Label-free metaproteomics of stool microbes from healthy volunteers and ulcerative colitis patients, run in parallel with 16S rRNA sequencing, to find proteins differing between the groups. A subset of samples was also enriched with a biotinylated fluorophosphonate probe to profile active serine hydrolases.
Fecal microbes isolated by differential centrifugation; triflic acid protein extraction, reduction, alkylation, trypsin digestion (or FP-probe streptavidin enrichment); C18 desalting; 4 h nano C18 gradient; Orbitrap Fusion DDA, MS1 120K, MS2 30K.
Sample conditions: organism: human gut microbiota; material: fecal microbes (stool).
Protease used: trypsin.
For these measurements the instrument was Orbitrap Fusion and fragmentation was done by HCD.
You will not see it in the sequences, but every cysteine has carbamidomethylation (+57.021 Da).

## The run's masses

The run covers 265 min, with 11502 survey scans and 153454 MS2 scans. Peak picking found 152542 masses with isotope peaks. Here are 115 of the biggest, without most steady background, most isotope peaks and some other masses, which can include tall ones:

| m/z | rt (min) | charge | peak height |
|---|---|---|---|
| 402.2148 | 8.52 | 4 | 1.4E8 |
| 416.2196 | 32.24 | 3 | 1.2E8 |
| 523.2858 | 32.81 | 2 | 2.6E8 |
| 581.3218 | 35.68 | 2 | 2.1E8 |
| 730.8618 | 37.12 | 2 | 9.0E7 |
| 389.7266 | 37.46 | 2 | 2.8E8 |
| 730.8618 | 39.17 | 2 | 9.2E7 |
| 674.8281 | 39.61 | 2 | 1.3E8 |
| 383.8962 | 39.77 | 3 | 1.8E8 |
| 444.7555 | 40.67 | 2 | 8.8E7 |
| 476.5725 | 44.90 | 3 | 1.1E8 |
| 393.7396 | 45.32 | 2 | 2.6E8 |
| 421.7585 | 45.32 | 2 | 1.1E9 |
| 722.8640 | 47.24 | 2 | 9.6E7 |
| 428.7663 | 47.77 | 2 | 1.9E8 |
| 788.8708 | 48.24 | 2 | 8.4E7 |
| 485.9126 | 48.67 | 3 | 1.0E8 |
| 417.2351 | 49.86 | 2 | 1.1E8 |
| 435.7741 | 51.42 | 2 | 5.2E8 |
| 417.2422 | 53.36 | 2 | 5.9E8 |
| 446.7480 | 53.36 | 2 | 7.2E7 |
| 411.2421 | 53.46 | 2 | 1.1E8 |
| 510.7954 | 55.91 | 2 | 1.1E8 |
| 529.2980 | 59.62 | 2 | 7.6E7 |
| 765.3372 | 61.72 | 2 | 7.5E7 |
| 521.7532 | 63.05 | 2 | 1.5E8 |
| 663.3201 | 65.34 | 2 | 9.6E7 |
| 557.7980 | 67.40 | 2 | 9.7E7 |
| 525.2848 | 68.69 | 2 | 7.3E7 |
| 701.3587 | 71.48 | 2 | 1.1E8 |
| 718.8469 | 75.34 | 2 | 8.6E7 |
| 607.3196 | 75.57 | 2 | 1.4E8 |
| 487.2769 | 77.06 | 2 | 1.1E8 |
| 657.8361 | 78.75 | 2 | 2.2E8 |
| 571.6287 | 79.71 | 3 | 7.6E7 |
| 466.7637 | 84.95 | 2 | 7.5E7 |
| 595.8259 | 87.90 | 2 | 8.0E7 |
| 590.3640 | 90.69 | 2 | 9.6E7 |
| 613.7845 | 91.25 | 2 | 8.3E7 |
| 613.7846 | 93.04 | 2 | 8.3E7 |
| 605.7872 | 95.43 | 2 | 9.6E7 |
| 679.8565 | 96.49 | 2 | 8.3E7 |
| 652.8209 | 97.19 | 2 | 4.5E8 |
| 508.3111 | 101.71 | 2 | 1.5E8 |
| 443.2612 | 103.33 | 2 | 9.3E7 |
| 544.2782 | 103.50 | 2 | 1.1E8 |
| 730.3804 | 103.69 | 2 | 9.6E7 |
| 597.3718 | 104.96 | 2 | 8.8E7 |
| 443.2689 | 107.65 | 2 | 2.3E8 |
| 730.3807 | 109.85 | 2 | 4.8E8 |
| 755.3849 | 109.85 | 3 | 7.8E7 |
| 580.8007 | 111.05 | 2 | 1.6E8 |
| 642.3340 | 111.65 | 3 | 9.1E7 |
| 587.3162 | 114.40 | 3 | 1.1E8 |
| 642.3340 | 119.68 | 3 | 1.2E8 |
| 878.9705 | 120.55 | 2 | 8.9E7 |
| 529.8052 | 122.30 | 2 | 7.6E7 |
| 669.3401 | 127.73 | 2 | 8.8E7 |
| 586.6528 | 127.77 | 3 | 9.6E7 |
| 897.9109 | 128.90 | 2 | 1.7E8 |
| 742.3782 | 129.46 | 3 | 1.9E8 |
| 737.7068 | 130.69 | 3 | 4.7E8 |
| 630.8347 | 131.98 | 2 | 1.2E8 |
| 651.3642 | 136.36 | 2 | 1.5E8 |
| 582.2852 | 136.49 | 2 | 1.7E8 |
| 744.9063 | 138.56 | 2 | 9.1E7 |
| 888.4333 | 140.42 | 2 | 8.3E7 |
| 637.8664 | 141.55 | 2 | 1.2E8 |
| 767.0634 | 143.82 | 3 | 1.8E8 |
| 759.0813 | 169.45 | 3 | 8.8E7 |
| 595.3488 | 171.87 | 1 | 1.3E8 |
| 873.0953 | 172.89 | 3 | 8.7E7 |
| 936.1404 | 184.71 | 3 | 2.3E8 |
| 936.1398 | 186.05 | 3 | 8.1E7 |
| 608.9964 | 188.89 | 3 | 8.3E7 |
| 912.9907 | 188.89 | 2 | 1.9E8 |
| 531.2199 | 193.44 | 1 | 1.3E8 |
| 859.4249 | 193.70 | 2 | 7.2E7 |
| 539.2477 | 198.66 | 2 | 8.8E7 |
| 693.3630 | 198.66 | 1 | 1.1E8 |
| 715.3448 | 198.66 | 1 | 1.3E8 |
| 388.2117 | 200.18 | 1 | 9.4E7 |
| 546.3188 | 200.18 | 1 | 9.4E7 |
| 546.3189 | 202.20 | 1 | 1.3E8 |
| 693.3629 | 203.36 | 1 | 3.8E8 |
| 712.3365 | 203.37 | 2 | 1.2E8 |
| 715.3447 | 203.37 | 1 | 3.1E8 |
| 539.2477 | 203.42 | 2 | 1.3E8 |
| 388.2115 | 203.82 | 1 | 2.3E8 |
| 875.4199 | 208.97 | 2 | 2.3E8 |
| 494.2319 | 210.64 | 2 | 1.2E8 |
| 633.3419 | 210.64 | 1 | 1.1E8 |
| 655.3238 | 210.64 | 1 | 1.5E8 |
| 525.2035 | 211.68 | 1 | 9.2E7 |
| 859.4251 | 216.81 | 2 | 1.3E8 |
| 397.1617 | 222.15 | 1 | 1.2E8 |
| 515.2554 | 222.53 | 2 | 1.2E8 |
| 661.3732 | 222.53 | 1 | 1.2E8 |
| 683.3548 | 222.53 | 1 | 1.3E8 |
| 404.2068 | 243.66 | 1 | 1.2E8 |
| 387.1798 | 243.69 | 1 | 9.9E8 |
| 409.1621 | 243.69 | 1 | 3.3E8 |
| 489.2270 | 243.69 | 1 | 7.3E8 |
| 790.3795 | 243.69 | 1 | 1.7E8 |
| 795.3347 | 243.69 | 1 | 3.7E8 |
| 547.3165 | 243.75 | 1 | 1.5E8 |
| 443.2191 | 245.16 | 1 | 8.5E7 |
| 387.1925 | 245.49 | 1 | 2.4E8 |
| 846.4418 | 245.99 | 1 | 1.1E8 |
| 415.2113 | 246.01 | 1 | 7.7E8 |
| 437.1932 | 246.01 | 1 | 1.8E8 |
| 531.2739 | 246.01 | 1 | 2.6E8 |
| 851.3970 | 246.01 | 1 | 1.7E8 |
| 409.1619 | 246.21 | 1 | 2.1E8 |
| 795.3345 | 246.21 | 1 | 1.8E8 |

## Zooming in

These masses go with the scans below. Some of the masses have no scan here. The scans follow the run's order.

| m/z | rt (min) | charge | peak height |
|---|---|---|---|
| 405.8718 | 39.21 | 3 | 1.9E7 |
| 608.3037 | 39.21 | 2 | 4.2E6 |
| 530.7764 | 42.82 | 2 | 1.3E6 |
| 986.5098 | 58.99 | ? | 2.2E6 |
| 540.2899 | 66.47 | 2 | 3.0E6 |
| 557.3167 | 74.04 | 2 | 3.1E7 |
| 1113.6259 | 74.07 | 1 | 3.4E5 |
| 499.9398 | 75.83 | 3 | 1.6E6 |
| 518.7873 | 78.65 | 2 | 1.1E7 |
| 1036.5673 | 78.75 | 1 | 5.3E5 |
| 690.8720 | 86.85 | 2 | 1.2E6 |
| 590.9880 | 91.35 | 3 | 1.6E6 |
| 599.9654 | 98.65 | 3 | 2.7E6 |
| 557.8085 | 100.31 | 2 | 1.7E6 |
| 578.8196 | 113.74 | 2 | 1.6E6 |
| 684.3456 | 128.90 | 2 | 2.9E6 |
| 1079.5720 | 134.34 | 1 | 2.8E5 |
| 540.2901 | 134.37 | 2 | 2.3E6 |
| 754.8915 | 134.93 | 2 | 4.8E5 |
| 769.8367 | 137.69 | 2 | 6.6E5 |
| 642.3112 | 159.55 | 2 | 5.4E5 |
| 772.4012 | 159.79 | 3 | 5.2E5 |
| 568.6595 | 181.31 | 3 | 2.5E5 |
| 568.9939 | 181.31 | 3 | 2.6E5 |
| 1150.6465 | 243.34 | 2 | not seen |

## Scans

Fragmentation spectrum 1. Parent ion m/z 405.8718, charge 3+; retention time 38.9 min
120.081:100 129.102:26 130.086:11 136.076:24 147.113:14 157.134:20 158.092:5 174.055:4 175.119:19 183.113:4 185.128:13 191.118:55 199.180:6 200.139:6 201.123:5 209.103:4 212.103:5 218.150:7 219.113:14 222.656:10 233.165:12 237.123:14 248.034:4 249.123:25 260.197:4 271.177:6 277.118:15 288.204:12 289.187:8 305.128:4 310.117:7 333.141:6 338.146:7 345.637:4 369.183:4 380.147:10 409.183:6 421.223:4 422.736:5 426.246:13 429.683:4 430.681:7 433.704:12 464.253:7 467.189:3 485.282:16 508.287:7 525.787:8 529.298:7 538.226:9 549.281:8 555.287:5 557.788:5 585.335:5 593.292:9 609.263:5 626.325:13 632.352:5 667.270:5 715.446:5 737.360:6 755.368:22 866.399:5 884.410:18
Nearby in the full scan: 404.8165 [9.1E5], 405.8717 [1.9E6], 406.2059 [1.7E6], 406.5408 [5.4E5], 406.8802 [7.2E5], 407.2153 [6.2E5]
First choice: IAFEEAEHAAK
Certainty: firm
Close rivals: none found
Matched peaks: 120.081 = immonium F, 129.102 = y1-H2O, 755.368 = y7, 157.134 = a2, 884.410 = y8, 147.113 = y1, 185.128 = b2, 626.325 = y6, 426.246 = y4, 433.704 = y8-H2O++, 130.086 = y1-NH3, 289.187 = y3, 218.150 = y2, 338.146 = internal-AEH, 737.360 = y7-H2O, 271.177 = y3-H2O, 409.183 = internal-AEHA, 200.139 = y2-H2O, 866.399 = y8-H2O, 201.123 = y2-NH3, 555.287 = y5, 369.183 = y7-H2O++, 467.189 = internal-EAEH

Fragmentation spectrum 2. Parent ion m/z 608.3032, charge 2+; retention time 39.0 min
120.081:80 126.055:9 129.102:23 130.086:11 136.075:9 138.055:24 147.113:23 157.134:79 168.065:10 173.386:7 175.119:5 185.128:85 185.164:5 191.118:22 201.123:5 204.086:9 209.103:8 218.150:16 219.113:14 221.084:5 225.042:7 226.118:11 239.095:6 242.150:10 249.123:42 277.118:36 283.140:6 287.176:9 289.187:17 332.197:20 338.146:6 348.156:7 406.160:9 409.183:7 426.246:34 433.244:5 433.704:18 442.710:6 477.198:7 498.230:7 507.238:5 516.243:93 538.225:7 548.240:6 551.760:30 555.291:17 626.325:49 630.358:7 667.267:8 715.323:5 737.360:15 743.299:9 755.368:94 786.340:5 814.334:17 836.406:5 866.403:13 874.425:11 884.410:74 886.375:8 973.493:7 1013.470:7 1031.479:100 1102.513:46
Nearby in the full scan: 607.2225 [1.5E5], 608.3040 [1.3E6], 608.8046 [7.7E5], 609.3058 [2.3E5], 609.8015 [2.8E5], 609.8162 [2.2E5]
Same neutral mass as scan 1, at another charge and at about the same time. Recurring here: scan 1's y1, y2, y3, y4, y5, y6, y7 and y8.
First choice: IAFEEAEHAAK
Certainty: firm
Close rivals: none found
Matched peaks: 1031.479 = y9, 755.368 = y7, 516.243 = y9++, 185.128 = b2, 120.081 = immonium F, 157.134 = a2, 884.410 = y8, 626.325 = y6, 1102.513 = y10, 249.123 = internal-FE-CO, 277.118 = internal-FE, 426.246 = y4, 551.760 = y10++, 129.102 = y1-H2O, 147.113 = y1, 191.118 = internal-AF-CO, 332.197 = b3, 433.704 = y8-H2O++, 289.187 = y3, 555.291 = y5, 218.150 = y2, 737.360 = y7-H2O, 219.113 = internal-AF, 866.403 = y8-H2O, 130.086 = y1-NH3, 406.160 = internal-FEE, 209.103 = internal-HA, 409.183 = internal-AEHA, 477.198 = internal-AFEE, 348.156 = internal-AFE, 1013.470 = y9-H2O, 338.146 = internal-AEH, 442.710 = y8++, 201.123 = y2-NH3, 507.238 = y9-H2O++

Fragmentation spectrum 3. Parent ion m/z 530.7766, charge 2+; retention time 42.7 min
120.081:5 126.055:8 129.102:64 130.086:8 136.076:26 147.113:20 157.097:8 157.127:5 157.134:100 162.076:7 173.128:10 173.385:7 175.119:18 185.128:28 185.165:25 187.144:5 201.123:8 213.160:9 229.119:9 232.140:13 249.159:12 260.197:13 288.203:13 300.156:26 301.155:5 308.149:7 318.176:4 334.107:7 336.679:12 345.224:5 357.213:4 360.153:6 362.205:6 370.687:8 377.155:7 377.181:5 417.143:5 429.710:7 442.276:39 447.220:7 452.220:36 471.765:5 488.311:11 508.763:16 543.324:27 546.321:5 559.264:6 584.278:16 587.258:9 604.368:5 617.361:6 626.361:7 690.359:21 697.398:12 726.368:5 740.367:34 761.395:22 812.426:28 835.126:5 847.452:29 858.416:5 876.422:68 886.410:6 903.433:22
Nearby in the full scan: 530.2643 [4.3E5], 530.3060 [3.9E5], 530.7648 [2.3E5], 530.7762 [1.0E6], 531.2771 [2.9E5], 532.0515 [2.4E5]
First choice: AIDAM(+15.99)TPIGR
Certainty: firm
Close rivals: none found
Matched peaks: 157.134 = a2, 876.422 = y8, 442.276 = y4, 812.426 = y8-CH4SO, 185.128 = b2, 543.324 = y5, 300.156 = b3, 761.395 = y7, 690.359 = y6, 175.119 = y1, 232.140 = y2, 336.679 = y6-H2O++, 697.398 = y7-CH4SO, 334.107 = internal-DAM(+15.99), 626.361 = y6-CH4SO, 429.710 = y8-H2O++, 345.224 = y3, 858.416 = y8-H2O

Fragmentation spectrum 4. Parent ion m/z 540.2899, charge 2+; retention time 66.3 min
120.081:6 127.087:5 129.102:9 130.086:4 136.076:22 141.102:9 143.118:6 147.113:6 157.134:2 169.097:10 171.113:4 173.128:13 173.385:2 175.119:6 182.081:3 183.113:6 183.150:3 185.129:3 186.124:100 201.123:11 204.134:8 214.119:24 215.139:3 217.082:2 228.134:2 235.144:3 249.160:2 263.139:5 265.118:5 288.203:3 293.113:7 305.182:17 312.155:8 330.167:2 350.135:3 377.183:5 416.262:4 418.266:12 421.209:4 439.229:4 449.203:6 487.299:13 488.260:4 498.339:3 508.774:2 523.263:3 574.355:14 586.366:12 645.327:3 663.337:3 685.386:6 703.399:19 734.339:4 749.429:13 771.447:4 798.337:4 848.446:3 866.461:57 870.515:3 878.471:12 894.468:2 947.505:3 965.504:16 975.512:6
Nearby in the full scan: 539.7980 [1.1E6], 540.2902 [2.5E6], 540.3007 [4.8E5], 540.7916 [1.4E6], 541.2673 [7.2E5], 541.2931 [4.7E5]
First choice: (+43.01)-GLYEGVLTGK
Certainty: good
Close rivals: none found
Matched peaks: 186.124 = a2, 866.461 = y8, 214.119 = b2, 136.076 = immonium Y, 703.399 = y7, 305.182 = y3, 574.355 = y6, 418.266 = y4, 129.102 = y1-H2O, 204.134 = y2, 293.113 = internal-YE, 685.386 = y7-H2O, 147.113 = y1, 449.203 = internal-YEGV, 377.183 = b3, 265.118 = internal-YE-CO, 130.086 = y1-NH3, 350.135 = internal-YEG, 215.139 = internal-LT, 848.446 = y8-H2O

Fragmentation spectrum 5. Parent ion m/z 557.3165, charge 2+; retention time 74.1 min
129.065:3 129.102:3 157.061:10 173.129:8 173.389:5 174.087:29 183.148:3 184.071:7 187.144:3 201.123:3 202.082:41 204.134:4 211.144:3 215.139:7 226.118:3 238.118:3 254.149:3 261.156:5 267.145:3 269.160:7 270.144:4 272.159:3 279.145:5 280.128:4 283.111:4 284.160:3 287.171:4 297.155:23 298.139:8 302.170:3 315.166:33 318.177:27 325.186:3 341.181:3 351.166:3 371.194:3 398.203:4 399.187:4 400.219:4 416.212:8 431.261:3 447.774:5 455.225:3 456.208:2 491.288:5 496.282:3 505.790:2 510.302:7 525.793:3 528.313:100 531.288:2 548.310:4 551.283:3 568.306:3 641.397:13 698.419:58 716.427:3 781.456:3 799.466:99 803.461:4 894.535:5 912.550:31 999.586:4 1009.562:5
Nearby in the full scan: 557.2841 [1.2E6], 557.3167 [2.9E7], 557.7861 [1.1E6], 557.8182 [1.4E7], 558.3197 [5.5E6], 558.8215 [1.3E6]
First choice: NSLTGLPIGGGK
Certainty: firm
Close rivals: none found
Matched peaks: 528.313 = y6, 799.466 = y9, 698.419 = y8, 202.082 = b2, 315.166 = b3, 912.550 = y10, 174.087 = a2, 318.177 = y4, 297.155 = b3-H2O, 641.397 = y7, 173.129 = internal-SL-CO, 416.212 = b4, 298.139 = b3-NH3, 184.071 = b2-H2O, 215.139 = internal-LT, 491.288 = y11-H2O++, 894.535 = y10-H2O, 261.156 = y3, 447.774 = y10-H2O++, 204.134 = y2, 548.310 = p-H2O++, 398.203 = b4-H2O, 287.171 = a3, 999.586 = y11, 399.187 = b4-NH3, 254.149 = internal-LTG-H2O, 302.170 = internal-SLT, 272.159 = internal-LTG, 325.186 = internal-PIGG, 431.261 = y5, 781.456 = y9-H2O, 201.123 = internal-SL, 129.102 = y1-H2O, 211.144 = internal-LP, 187.144 = internal-LT-CO, 183.148 = internal-LP-CO, 568.306 = b6-H2O, 455.225 = b5-H2O, 284.160 = internal-SLT-H2O, 456.208 = b5-NH3

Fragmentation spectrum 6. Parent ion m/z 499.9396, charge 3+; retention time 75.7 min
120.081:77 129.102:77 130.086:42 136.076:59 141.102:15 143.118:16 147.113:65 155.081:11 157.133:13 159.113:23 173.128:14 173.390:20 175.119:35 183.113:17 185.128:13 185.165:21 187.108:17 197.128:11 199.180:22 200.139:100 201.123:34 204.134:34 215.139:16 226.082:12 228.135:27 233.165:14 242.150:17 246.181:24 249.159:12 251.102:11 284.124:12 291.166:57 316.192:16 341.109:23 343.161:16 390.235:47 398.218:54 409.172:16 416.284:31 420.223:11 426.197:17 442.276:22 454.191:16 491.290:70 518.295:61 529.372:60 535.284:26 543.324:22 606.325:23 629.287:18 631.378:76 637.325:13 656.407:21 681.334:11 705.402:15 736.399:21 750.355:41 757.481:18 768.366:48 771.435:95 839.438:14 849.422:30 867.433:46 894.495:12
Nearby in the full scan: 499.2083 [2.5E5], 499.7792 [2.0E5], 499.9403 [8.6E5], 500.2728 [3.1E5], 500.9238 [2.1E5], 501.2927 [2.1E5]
First choice: FLHPGESVIQVSGK
Certainty: firm
Close rivals: none found
Matched peaks: 129.102 = y1-H2O, 120.081 = immonium F, 631.378 = y6, 147.113 = y1, 518.295 = y5, 291.166 = y3, 398.218 = b3, 768.366 = b7, 390.235 = y4, 867.433 = b8, 130.086 = y1-NH3, 750.355 = b7-H2O, 204.134 = y2, 849.422 = b8-H2O, 187.108 = y2-NH3, 316.192 = y6++, 839.438 = a8, 233.165 = a2, 284.124 = internal-PGE, 681.334 = b6

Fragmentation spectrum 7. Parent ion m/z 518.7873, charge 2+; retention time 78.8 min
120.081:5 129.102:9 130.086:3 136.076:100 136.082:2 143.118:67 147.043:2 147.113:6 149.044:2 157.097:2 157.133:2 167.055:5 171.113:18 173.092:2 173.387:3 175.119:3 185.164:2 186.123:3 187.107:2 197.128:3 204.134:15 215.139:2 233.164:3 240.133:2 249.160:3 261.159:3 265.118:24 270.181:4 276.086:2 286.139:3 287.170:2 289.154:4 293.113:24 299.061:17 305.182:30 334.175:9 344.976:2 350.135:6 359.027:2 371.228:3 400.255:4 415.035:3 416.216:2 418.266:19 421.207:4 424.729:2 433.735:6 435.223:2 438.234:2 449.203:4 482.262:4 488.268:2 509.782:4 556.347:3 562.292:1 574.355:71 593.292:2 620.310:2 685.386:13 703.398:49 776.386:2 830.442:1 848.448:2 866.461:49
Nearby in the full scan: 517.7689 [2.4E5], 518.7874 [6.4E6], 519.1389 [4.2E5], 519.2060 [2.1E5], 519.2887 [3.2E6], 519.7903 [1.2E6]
Compared with scan 4, the neutral mass is about 43.01 Da lighter. Recurring here: scan 4's y1, y2, y3, y4, y6, y7 and y8. Moved by the same mass: that scan's b2 to 171.113, b3 to 334.175.
First choice: GLYEGVLTGK
Certainty: firm
Close rivals: none found
Matched peaks: 136.076 = immonium Y, 574.355 = y6, 143.118 = a2, 703.398 = y7, 866.461 = y8, 305.182 = y3, 293.113 = internal-YE, 265.118 = internal-YE-CO, 418.266 = y4, 171.113 = b2, 204.134 = y2, 685.386 = y7-H2O, 129.102 = y1-H2O, 334.175 = b3, 350.135 = internal-YEG, 147.113 = y1, 433.735 = y8++, 400.255 = y4-H2O, 509.782 = p-H2O++, 270.181 = internal-GVL, 449.203 = internal-YEGV, 130.086 = y1-NH3, 186.123 = y2-H2O, 286.139 = internal-EGV, 371.228 = internal-GVLT, 556.347 = y6-H2O, 197.128 = internal-LT-H2O, 424.729 = y8-H2O++, 215.139 = internal-LT, 848.448 = y8-H2O, 187.107 = y2-NH3, 157.097 = internal-GV, 287.170 = y3-H2O

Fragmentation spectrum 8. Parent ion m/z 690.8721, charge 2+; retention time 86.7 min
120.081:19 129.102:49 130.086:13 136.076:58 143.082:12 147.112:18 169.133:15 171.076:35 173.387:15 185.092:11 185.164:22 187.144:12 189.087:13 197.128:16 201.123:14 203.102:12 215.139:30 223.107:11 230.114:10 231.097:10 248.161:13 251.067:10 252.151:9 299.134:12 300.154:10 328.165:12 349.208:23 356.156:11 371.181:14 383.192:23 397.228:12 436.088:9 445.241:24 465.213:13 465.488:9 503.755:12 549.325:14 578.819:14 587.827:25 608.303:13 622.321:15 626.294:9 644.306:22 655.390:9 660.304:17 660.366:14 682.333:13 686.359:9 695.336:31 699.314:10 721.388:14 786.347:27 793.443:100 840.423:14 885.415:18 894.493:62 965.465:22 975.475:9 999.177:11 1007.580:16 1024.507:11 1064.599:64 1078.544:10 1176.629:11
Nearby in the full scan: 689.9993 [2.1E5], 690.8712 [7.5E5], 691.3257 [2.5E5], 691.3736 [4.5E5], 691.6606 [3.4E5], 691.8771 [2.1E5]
First choice: STQGLTPFTVTTK
Certainty: firm
Close rivals: none found
Matched peaks: 793.443 = y7, 1064.599 = y10, 894.493 = y8, 129.102 = y1-H2O, 171.076 = b2-H2O, 587.827 = y11-H2O++, 445.241 = internal-PFTV, 349.208 = y3, 120.081 = immonium F, 147.112 = y1, 1007.580 = y9, 549.325 = y5, 189.087 = b2, 248.161 = y2, 130.086 = y1-NH3, 299.134 = b3-H2O, 397.228 = y7++, 356.156 = b4-H2O

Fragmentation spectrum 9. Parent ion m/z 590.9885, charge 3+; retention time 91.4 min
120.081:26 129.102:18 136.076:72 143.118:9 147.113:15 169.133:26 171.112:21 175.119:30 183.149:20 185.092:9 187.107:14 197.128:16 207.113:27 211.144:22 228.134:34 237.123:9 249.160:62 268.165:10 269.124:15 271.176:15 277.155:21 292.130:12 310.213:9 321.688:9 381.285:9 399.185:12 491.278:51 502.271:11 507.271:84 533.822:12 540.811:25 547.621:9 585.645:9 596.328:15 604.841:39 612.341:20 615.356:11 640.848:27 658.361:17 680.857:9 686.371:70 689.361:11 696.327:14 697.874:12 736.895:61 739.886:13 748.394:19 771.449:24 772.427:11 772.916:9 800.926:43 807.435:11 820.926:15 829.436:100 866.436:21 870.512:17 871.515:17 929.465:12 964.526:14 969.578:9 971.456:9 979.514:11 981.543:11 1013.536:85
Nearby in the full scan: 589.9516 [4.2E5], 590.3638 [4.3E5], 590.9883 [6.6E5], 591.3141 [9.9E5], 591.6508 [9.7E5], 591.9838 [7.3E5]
First choice: IGGATYQVPIEVRPDR
Certainty: firm
Close rivals: none found
Matched peaks: 829.436 = y15++, 136.076 = immonium Y, 686.371 = y11++, 736.895 = y12++, 491.278 = y8++, 800.926 = y14++, 604.841 = y10++, 228.134 = b3, 175.119 = y1, 169.133 = internal-VP-CO, 540.811 = y9++, 171.112 = b2, 197.128 = internal-VP, 820.926 = y15-NH3++, 596.328 = y10-NH3++, 964.526 = y8-NH3, 292.130 = internal-YQ, 981.543 = y8, 143.118 = a2, 321.688 = y5++
Probably co-isolated: LPVVLANGQIR [z=2] - 211.144 = b2, 310.213 = b3, 658.361 = y6, 771.449 = y7, 870.512 = y8, 969.578 = y9

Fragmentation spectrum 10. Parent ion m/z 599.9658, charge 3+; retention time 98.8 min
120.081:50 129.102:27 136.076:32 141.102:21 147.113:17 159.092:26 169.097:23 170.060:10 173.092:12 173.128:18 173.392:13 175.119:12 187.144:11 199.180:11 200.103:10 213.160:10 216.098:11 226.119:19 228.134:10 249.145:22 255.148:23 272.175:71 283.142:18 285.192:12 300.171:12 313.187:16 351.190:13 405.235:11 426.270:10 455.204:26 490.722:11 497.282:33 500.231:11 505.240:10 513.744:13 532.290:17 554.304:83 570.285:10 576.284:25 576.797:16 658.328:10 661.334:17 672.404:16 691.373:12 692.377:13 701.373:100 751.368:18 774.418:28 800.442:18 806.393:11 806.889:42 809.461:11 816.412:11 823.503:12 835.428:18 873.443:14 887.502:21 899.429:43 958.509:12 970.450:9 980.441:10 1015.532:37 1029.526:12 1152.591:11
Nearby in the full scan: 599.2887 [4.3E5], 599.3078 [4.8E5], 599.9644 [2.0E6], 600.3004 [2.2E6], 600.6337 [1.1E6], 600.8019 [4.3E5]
First choice: APQWYHGGTVFGPQPR
Certainty: firm
Close rivals: none found
Matched peaks: 701.373 = y6, 554.304 = y5, 272.175 = y2, 120.081 = immonium F, 806.889 = y14-NH3++, 1015.532 = y10, 497.282 = y4, 136.076 = immonium Y, 159.092 = immonium W, 576.284 = y15+++, 255.148 = y2-NH3, 169.097 = b2, 249.145 = y4++, 141.102 = a2, 226.119 = internal-PQ, 800.442 = y7, 751.368 = y13++, 283.142 = internal-GPQ, 576.797 = y11++, 351.190 = y6++, 958.509 = y9, 175.119 = y1, 216.098 = internal-GGT, 1152.591 = y11, 490.722 = b9-H2O++, 806.393 = y14-H2O++, 980.441 = b9-H2O, 658.328 = y12++

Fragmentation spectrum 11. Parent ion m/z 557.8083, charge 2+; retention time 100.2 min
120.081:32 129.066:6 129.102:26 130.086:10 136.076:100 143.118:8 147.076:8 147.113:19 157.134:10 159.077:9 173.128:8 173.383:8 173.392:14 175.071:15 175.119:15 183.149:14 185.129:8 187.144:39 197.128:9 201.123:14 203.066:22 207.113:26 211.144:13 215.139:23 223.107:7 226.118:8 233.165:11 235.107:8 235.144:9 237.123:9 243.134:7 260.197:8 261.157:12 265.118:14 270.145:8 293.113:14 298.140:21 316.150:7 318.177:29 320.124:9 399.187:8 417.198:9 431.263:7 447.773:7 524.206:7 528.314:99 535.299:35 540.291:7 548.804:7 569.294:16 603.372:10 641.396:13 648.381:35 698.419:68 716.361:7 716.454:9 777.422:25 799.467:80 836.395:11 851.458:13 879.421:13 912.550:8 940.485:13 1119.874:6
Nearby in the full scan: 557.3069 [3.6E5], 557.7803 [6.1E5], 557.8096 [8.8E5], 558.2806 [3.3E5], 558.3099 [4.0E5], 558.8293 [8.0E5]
Compared with scan 5, this peptide measures about 0.98 Da heavier. Recurring here: that scan's y3, y4, y5, y6, y7, y8, y9 and y10. Moved by the same mass: that scan's b2 to 203.066, b3 to 316.150, b4 to 417.198.
First choice: N(+0.98)SLTGLPIGGGK
Certainty: firm
Close rivals: none found
Matched peaks: 528.314 = y6, 799.467 = y9, 698.419 = y8, 318.177 = y4, 129.102 = y1-H2O, 203.066 = b2, 298.140 = b3-H2O, 147.113 = y1, 569.294 = b6-H2O, 175.071 = a2, 641.396 = y7, 261.157 = y3, 130.086 = y1-NH3, 417.198 = b4, 912.550 = y10, 399.187 = b4-H2O, 548.804 = p-H2O++, 431.263 = y5, 316.150 = b3, 447.773 = y10-H2O++

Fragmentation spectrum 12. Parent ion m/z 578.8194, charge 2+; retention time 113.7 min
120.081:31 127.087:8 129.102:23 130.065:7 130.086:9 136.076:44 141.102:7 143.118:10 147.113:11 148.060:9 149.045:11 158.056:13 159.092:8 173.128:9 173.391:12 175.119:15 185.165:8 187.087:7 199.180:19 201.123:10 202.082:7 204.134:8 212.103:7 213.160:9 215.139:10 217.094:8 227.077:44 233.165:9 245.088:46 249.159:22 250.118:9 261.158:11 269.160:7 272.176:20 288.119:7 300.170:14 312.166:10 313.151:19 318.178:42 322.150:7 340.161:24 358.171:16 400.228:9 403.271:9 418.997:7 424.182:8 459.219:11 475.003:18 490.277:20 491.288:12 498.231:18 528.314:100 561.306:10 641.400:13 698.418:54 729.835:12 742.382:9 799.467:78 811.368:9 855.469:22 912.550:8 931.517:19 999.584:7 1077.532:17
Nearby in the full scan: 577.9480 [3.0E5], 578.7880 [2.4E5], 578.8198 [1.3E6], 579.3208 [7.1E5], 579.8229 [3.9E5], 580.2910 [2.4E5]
Relative to scan 5, this peptide measures about 43.01 Da heavier. Shared peaks include that scan's y3, y4, y6, y7, y8, y9, y10 and y11. Moved by the same mass: scan 5's b2 to 245.088, b3 to 358.171, b4 to 459.219.
First choice: (+43.01)-NSLTGLPIGGGK
Certainty: good
Close rivals: none found
Matched peaks: 528.314 = y6, 799.467 = y9, 698.418 = y8, 245.088 = b2, 227.077 = b2-H2O, 318.178 = y4, 340.161 = b3-H2O, 129.102 = y1-H2O, 498.231 = b5-H2O, 358.171 = b3, 158.056 = b1, 641.400 = y7, 491.288 = y11-H2O++, 147.113 = y1, 459.219 = b4, 261.158 = y3, 201.123 = internal-SL, 215.139 = internal-LT, 130.086 = y1-NH3, 173.128 = internal-SL-CO, 912.550 = y10, 217.094 = a2, 204.134 = y2, 999.584 = y11

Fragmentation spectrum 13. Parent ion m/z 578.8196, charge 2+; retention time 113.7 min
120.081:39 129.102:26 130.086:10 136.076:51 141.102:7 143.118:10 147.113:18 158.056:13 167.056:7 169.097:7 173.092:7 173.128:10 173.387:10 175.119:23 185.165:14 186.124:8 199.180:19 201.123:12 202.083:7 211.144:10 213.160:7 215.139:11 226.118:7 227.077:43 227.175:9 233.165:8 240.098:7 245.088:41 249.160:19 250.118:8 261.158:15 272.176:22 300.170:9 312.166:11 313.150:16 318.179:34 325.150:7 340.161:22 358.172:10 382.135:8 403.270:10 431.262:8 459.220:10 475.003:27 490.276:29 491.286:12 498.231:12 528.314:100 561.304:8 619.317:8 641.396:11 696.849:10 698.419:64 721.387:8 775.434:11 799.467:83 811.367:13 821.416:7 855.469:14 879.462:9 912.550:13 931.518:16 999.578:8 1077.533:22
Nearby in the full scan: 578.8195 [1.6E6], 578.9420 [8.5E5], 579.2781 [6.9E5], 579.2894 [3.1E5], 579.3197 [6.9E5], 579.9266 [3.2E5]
Same precursor as scan 12 and at about the same time. The peaks in common include that scan's y3, y4, y6, y7, y8, y9, y10 and y11.
First choice: (+43.01)-NSLTGLPIGGGK
Certainty: good
Close rivals: none found
Matched peaks: 528.314 = y6, 799.467 = y9, 698.419 = y8, 227.077 = b2-H2O, 245.088 = b2, 318.179 = y4, 129.102 = y1-H2O, 340.161 = b3-H2O, 147.113 = y1, 261.158 = y3, 912.550 = y10, 158.056 = b1, 491.286 = y11-H2O++, 498.231 = b5-H2O, 201.123 = internal-SL, 215.139 = internal-LT, 641.396 = y7, 358.172 = b3, 211.144 = internal-LP, 459.220 = b4, 130.086 = y1-NH3, 173.128 = internal-SL-CO, 879.462 = b9-NH3, 431.262 = y5, 186.124 = y2-H2O, 999.578 = y11

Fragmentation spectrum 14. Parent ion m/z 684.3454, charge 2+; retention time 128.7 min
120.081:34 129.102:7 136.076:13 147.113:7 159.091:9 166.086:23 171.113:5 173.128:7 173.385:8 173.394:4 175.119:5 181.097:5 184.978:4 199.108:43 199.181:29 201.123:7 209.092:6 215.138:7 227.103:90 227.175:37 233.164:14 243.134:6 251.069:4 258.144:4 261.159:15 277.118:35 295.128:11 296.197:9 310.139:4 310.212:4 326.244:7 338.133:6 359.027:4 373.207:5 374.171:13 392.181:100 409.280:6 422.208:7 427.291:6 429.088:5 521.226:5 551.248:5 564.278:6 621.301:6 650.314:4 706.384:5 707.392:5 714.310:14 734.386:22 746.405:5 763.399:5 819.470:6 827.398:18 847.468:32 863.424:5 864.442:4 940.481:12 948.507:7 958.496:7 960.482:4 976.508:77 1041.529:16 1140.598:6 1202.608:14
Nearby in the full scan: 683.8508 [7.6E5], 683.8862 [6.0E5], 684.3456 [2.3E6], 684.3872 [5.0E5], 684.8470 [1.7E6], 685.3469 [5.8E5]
First choice: KGNTYGLIEPEF
Certainty: firm
Close rivals: none found
Matched peaks: 392.181 = y3, 227.103 = internal-EP, 976.508 = b9, 199.108 = internal-EP-CO, 277.118 = y2-H2O, 120.081 = immonium F, 847.468 = b8, 166.086 = y1, 734.386 = b7, 1202.608 = b11, 374.171 = y3-H2O, 136.076 = immonium Y, 295.128 = y2, 958.496 = b9-H2O, 215.138 = internal-IE-CO, 209.092 = internal-EP-H2O, 819.470 = a8, 564.278 = b5, 621.301 = b6, 243.134 = internal-IE, 521.226 = y4, 171.113 = internal-GL, 706.384 = a7
Probably co-isolated: ILVTLIYEM(+15.99)QK [z=2] - 147.113 = y1, 227.175 = b2, 326.244 = b3, 422.208 = y3, 427.291 = b4, 551.248 = y4, 714.310 = y5, 827.398 = y6, 940.481 = y7, 1041.529 = y8, 1140.598 = y9

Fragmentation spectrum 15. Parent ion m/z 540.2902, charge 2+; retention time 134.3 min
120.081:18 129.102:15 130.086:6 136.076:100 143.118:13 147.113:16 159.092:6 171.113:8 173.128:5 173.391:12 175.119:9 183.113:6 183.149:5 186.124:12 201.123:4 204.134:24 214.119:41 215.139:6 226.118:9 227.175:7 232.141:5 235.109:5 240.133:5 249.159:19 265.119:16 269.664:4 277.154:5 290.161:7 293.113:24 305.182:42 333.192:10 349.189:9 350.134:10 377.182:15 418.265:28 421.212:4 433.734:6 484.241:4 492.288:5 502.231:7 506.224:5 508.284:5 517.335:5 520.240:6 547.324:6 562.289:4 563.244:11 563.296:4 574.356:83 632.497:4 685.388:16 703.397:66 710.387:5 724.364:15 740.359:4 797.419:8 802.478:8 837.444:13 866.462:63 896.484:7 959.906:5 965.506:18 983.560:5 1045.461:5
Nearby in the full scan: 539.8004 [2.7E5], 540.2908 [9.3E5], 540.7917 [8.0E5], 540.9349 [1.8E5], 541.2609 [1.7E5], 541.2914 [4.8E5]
The same precursor as scan 4, but 68 min later. The peaks in common include that scan's b3, y1, y2, y3, y4, y6, y7 and y8.
First choice: (+43.01)-GLYEGVLTGK
Certainty: good
Close rivals: none found
Matched peaks: 136.076 = immonium Y, 574.356 = y6, 703.397 = y7, 866.462 = y8, 305.182 = y3, 214.119 = b2, 418.265 = y4, 293.113 = internal-YE, 204.134 = y2, 249.159 = internal-LY-CO, 265.119 = internal-YE-CO, 685.388 = y7-H2O, 147.113 = y1, 129.102 = y1-H2O, 377.182 = b3, 186.124 = a2, 563.244 = b5, 350.134 = internal-YEG, 349.189 = a3, 130.086 = y1-NH3, 433.734 = y8++, 215.139 = internal-LT, 517.335 = y5, 277.154 = internal-LY, 506.224 = b4

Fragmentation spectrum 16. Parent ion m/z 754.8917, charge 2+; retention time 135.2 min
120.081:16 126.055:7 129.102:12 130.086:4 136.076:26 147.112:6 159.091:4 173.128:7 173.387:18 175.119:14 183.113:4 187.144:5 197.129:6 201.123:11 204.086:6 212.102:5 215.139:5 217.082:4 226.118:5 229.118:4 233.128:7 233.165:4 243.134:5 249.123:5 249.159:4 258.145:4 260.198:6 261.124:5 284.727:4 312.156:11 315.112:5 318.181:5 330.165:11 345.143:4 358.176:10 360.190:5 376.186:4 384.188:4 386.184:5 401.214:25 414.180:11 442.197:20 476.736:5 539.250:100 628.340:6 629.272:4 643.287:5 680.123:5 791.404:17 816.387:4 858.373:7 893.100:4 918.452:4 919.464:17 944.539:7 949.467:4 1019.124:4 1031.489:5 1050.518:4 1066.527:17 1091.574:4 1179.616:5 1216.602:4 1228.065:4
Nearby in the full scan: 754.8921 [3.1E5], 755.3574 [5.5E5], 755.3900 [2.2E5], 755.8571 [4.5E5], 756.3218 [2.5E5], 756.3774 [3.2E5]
First choice: LSELFQYNIPER
Certainty: firm
Close rivals: none found
Matched peaks: 136.076 = immonium Y, 401.214 = y3, 1066.527 = y8, 919.464 = y7, 791.404 = y6, 120.081 = immonium F, 175.119 = y1, 330.165 = b3, 312.156 = b3-H2O, 201.123 = b2, 173.128 = a2, 628.340 = y5, 1179.616 = y9, 183.113 = b2-H2O, 384.188 = y3-NH3

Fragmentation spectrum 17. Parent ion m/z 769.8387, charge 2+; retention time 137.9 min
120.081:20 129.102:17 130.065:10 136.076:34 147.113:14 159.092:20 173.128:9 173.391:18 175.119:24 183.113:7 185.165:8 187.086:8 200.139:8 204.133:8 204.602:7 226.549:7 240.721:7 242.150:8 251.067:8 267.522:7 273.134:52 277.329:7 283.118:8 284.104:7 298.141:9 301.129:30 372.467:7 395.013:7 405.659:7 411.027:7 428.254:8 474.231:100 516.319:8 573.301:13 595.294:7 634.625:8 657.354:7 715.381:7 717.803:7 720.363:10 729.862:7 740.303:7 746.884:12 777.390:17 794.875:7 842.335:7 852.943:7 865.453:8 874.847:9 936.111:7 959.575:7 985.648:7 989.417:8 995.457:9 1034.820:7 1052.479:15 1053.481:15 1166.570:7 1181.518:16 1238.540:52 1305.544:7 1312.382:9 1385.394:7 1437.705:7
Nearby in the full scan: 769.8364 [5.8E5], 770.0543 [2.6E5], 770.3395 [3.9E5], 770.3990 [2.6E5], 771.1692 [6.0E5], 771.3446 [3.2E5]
First choice: NWGEGW(+31.99)GFVPSDR
Certainty: good
Close rivals: none found
Matched peaks: 474.231 = y4, 1238.540 = y11, 273.134 = a2, 301.129 = b2, 175.119 = y1, 159.092 = immonium W, 120.081 = immonium F, 777.390 = y7, 1181.518 = y10, 1053.481 = y9 M+1, 1052.479 = y9, 573.301 = y5, 720.363 = y6, 995.457 = y8, 283.118 = b2-H2O, 284.104 = b2-NH3

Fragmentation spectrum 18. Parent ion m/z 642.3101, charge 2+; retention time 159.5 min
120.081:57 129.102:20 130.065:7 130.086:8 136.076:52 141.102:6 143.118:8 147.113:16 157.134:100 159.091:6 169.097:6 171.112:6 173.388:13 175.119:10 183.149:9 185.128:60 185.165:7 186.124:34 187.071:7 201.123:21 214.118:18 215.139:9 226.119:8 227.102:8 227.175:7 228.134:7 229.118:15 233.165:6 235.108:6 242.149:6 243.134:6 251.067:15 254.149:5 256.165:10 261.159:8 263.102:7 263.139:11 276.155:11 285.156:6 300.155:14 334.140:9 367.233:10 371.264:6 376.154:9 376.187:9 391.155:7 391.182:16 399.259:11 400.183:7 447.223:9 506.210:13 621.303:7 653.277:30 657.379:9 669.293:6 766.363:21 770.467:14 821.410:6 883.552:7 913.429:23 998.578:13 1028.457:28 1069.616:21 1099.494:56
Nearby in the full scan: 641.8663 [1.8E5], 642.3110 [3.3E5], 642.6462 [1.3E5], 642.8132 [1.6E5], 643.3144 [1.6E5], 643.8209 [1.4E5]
First choice: ALADFLFDDEK
Certainty: firm
Close rivals: none found
Matched peaks: 157.134 = a2, 185.128 = b2, 120.081 = immonium F, 1099.494 = y9, 653.277 = y5, 1028.457 = y8, 913.429 = y7, 766.363 = y6, 129.102 = y1-H2O, 147.113 = y1, 391.182 = y3, 300.155 = internal-LAD, 506.210 = y4, 276.155 = y2, 256.165 = b3, 334.140 = internal-ADF, 447.223 = internal-LADF, 376.187 = internal-DFL, 130.086 = y1-NH3, 261.159 = internal-FL, 187.071 = internal-AD, 263.102 = internal-DF, 235.108 = internal-DF-CO, 233.165 = internal-FL-CO

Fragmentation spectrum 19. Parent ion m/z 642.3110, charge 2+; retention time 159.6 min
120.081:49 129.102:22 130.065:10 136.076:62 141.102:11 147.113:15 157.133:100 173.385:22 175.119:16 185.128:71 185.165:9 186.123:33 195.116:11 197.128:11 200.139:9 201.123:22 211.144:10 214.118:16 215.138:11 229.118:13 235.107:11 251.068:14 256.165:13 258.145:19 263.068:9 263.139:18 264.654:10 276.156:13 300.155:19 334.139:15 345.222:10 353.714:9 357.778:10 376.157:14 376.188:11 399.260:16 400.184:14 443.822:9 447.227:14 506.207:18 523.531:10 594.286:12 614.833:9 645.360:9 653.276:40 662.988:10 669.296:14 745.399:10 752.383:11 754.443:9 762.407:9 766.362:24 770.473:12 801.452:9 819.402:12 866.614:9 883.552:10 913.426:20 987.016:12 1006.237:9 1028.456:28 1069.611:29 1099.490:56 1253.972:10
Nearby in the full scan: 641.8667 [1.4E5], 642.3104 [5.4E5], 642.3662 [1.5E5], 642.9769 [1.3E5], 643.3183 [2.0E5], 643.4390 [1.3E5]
Same precursor as scan 18 and at about the same time. Shared peaks include that scan's y1, y2, y4, y5, y6, y7, y8 and y9.
First choice: ALADFLFDDEK
Certainty: firm
Close rivals: none found
Matched peaks: 157.133 = a2, 185.128 = b2, 1099.490 = y9, 120.081 = immonium F, 653.276 = y5, 1028.456 = y8, 766.362 = y6, 129.102 = y1-H2O, 913.426 = y7, 300.155 = internal-LAD, 258.145 = y2-H2O, 506.207 = y4, 334.139 = internal-ADF, 147.113 = y1, 447.227 = internal-LADF, 256.165 = b3, 276.156 = y2, 376.188 = internal-DFL

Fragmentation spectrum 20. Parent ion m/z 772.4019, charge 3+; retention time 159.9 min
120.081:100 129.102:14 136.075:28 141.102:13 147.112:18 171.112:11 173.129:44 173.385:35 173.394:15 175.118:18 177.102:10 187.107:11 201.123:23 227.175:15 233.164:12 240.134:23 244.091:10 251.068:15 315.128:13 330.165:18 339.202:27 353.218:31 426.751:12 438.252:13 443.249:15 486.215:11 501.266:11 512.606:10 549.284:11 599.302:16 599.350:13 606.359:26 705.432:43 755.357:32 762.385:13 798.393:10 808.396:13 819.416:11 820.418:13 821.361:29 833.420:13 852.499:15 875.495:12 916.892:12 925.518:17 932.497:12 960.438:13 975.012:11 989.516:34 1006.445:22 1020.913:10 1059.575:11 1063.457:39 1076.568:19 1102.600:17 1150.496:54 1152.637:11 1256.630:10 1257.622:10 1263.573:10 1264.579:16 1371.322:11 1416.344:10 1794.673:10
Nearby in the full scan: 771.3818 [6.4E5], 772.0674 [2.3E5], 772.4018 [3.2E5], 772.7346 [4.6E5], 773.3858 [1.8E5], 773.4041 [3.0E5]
First choice: TVPAAVPAVVFLSGGQSEEEATR
Certainty: good
Close rivals: none found
Matched peaks: 120.081 = immonium F, 1150.496 = y11, 173.129 = a2, 1063.457 = y10, 755.357 = y14++, 821.361 = y7, 339.202 = internal-VPAA, 201.123 = b2, 240.134 = internal-PAA, 1006.445 = y9, 175.118 = y1, 1263.573 = y12

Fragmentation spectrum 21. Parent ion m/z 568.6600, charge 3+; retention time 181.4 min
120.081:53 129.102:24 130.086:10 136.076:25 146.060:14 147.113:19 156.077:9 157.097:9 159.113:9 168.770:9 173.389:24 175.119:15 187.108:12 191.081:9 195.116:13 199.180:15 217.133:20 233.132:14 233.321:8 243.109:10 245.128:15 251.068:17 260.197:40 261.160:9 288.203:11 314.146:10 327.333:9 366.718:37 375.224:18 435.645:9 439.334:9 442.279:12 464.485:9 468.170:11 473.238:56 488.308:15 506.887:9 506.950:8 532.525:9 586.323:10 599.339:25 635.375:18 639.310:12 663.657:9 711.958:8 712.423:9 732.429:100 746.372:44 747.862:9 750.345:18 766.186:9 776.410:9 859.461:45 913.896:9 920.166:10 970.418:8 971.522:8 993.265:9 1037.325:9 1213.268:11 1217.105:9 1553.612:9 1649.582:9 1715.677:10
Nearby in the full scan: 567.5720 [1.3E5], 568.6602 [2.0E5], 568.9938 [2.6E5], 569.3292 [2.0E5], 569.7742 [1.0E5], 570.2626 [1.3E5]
First choice: M(+15.99)IKDELLLPFIDLK
Certainty: firm
Close rivals: none found
Matched peaks: 732.429 = y6, 473.238 = internal-PFID, 120.081 = immonium F, 859.461 = b7, 746.372 = b6, 260.197 = y2, 366.718 = y6++, 129.102 = y1-H2O, 217.133 = internal-PF-CO, 147.113 = y1, 635.375 = y5, 375.224 = y3, 245.128 = internal-PF, 488.308 = y4, 233.132 = a2, 195.116 = b3++, 586.323 = internal-PFIDL, 130.086 = y1-NH3, 261.160 = internal-FI

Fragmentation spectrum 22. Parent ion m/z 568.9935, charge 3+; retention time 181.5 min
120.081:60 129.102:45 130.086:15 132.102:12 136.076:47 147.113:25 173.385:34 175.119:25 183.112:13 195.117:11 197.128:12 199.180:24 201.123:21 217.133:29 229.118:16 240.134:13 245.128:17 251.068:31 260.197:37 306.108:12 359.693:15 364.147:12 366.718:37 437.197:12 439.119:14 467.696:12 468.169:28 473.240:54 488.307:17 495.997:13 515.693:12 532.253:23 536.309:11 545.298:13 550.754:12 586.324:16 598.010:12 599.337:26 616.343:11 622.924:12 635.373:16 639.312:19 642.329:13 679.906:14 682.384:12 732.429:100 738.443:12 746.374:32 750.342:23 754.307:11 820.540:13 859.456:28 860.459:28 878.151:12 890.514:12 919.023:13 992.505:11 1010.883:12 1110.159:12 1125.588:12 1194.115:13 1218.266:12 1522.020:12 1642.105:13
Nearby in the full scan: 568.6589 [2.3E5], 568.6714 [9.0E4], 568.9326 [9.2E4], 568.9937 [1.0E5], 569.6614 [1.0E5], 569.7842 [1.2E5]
First choice: M(+15.99)IKDELLLPFIDLK at M+1
Certainty: firm
Close rivals: none found
Matched peaks: 732.429 = y6, 120.081 = immonium F, 473.240 = internal-PFID, 129.102 = y1-H2O, 260.197 = y2, 366.718 = y6++, 746.374 = b6, 860.459 = b7 M+1, 859.456 = b7, 147.113 = y1, 488.307 = y4, 586.324 = internal-PFIDL, 635.373 = y5, 130.086 = y1-NH3, 197.128 = b2-CH4SO, 195.117 = b3++

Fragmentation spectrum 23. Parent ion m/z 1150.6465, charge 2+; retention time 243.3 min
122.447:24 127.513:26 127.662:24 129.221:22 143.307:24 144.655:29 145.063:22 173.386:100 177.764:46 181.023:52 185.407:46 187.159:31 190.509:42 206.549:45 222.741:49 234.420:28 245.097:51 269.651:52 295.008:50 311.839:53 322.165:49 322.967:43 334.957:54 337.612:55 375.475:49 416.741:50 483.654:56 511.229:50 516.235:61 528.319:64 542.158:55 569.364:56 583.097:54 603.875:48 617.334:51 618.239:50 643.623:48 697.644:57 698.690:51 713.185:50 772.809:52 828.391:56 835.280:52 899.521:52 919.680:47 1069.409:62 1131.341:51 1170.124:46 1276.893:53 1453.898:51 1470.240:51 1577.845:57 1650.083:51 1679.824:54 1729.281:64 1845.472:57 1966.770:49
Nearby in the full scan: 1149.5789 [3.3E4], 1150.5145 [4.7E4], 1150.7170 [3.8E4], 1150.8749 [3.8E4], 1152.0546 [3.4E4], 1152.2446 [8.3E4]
First choice: unknown

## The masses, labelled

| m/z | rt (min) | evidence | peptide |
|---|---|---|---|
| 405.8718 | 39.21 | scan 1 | IAFEEAEHAAK |
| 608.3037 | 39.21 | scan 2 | IAFEEAEHAAK |
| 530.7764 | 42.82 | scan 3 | AIDAM(+15.99)TPIGR |
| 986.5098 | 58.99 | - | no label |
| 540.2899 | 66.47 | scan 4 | (+43.01)-GLYEGVLTGK |
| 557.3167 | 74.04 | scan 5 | NSLTGLPIGGGK |
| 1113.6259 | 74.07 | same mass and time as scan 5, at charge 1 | NSLTGLPIGGGK |
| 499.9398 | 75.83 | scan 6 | FLHPGESVIQVSGK |
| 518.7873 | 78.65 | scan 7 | GLYEGVLTGK |
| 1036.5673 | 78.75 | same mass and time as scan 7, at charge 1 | GLYEGVLTGK |
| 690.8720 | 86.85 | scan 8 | STQGLTPFTVTTK |
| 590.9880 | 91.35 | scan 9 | IGGATYQVPIEVRPDR |
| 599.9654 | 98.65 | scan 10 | APQWYHGGTVFGPQPR |
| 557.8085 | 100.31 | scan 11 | N(+0.98)SLTGLPIGGGK |
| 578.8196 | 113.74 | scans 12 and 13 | (+43.01)-NSLTGLPIGGGK |
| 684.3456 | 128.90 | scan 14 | KGNTYGLIEPEF |
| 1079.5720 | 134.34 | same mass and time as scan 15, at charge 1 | (+43.01)-GLYEGVLTGK |
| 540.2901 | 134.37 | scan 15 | (+43.01)-GLYEGVLTGK |
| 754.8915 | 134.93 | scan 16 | LSELFQYNIPER |
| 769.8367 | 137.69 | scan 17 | NWGEGW(+31.99)GFVPSDR |
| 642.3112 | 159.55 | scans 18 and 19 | ALADFLFDDEK |
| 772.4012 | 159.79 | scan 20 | TVPAAVPAVVFLSGGQSEEEATR |
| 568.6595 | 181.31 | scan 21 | M(+15.99)IKDELLLPFIDLK |
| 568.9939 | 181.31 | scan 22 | M(+15.99)IKDELLLPFIDLK at M+1 |
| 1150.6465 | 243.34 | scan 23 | no label |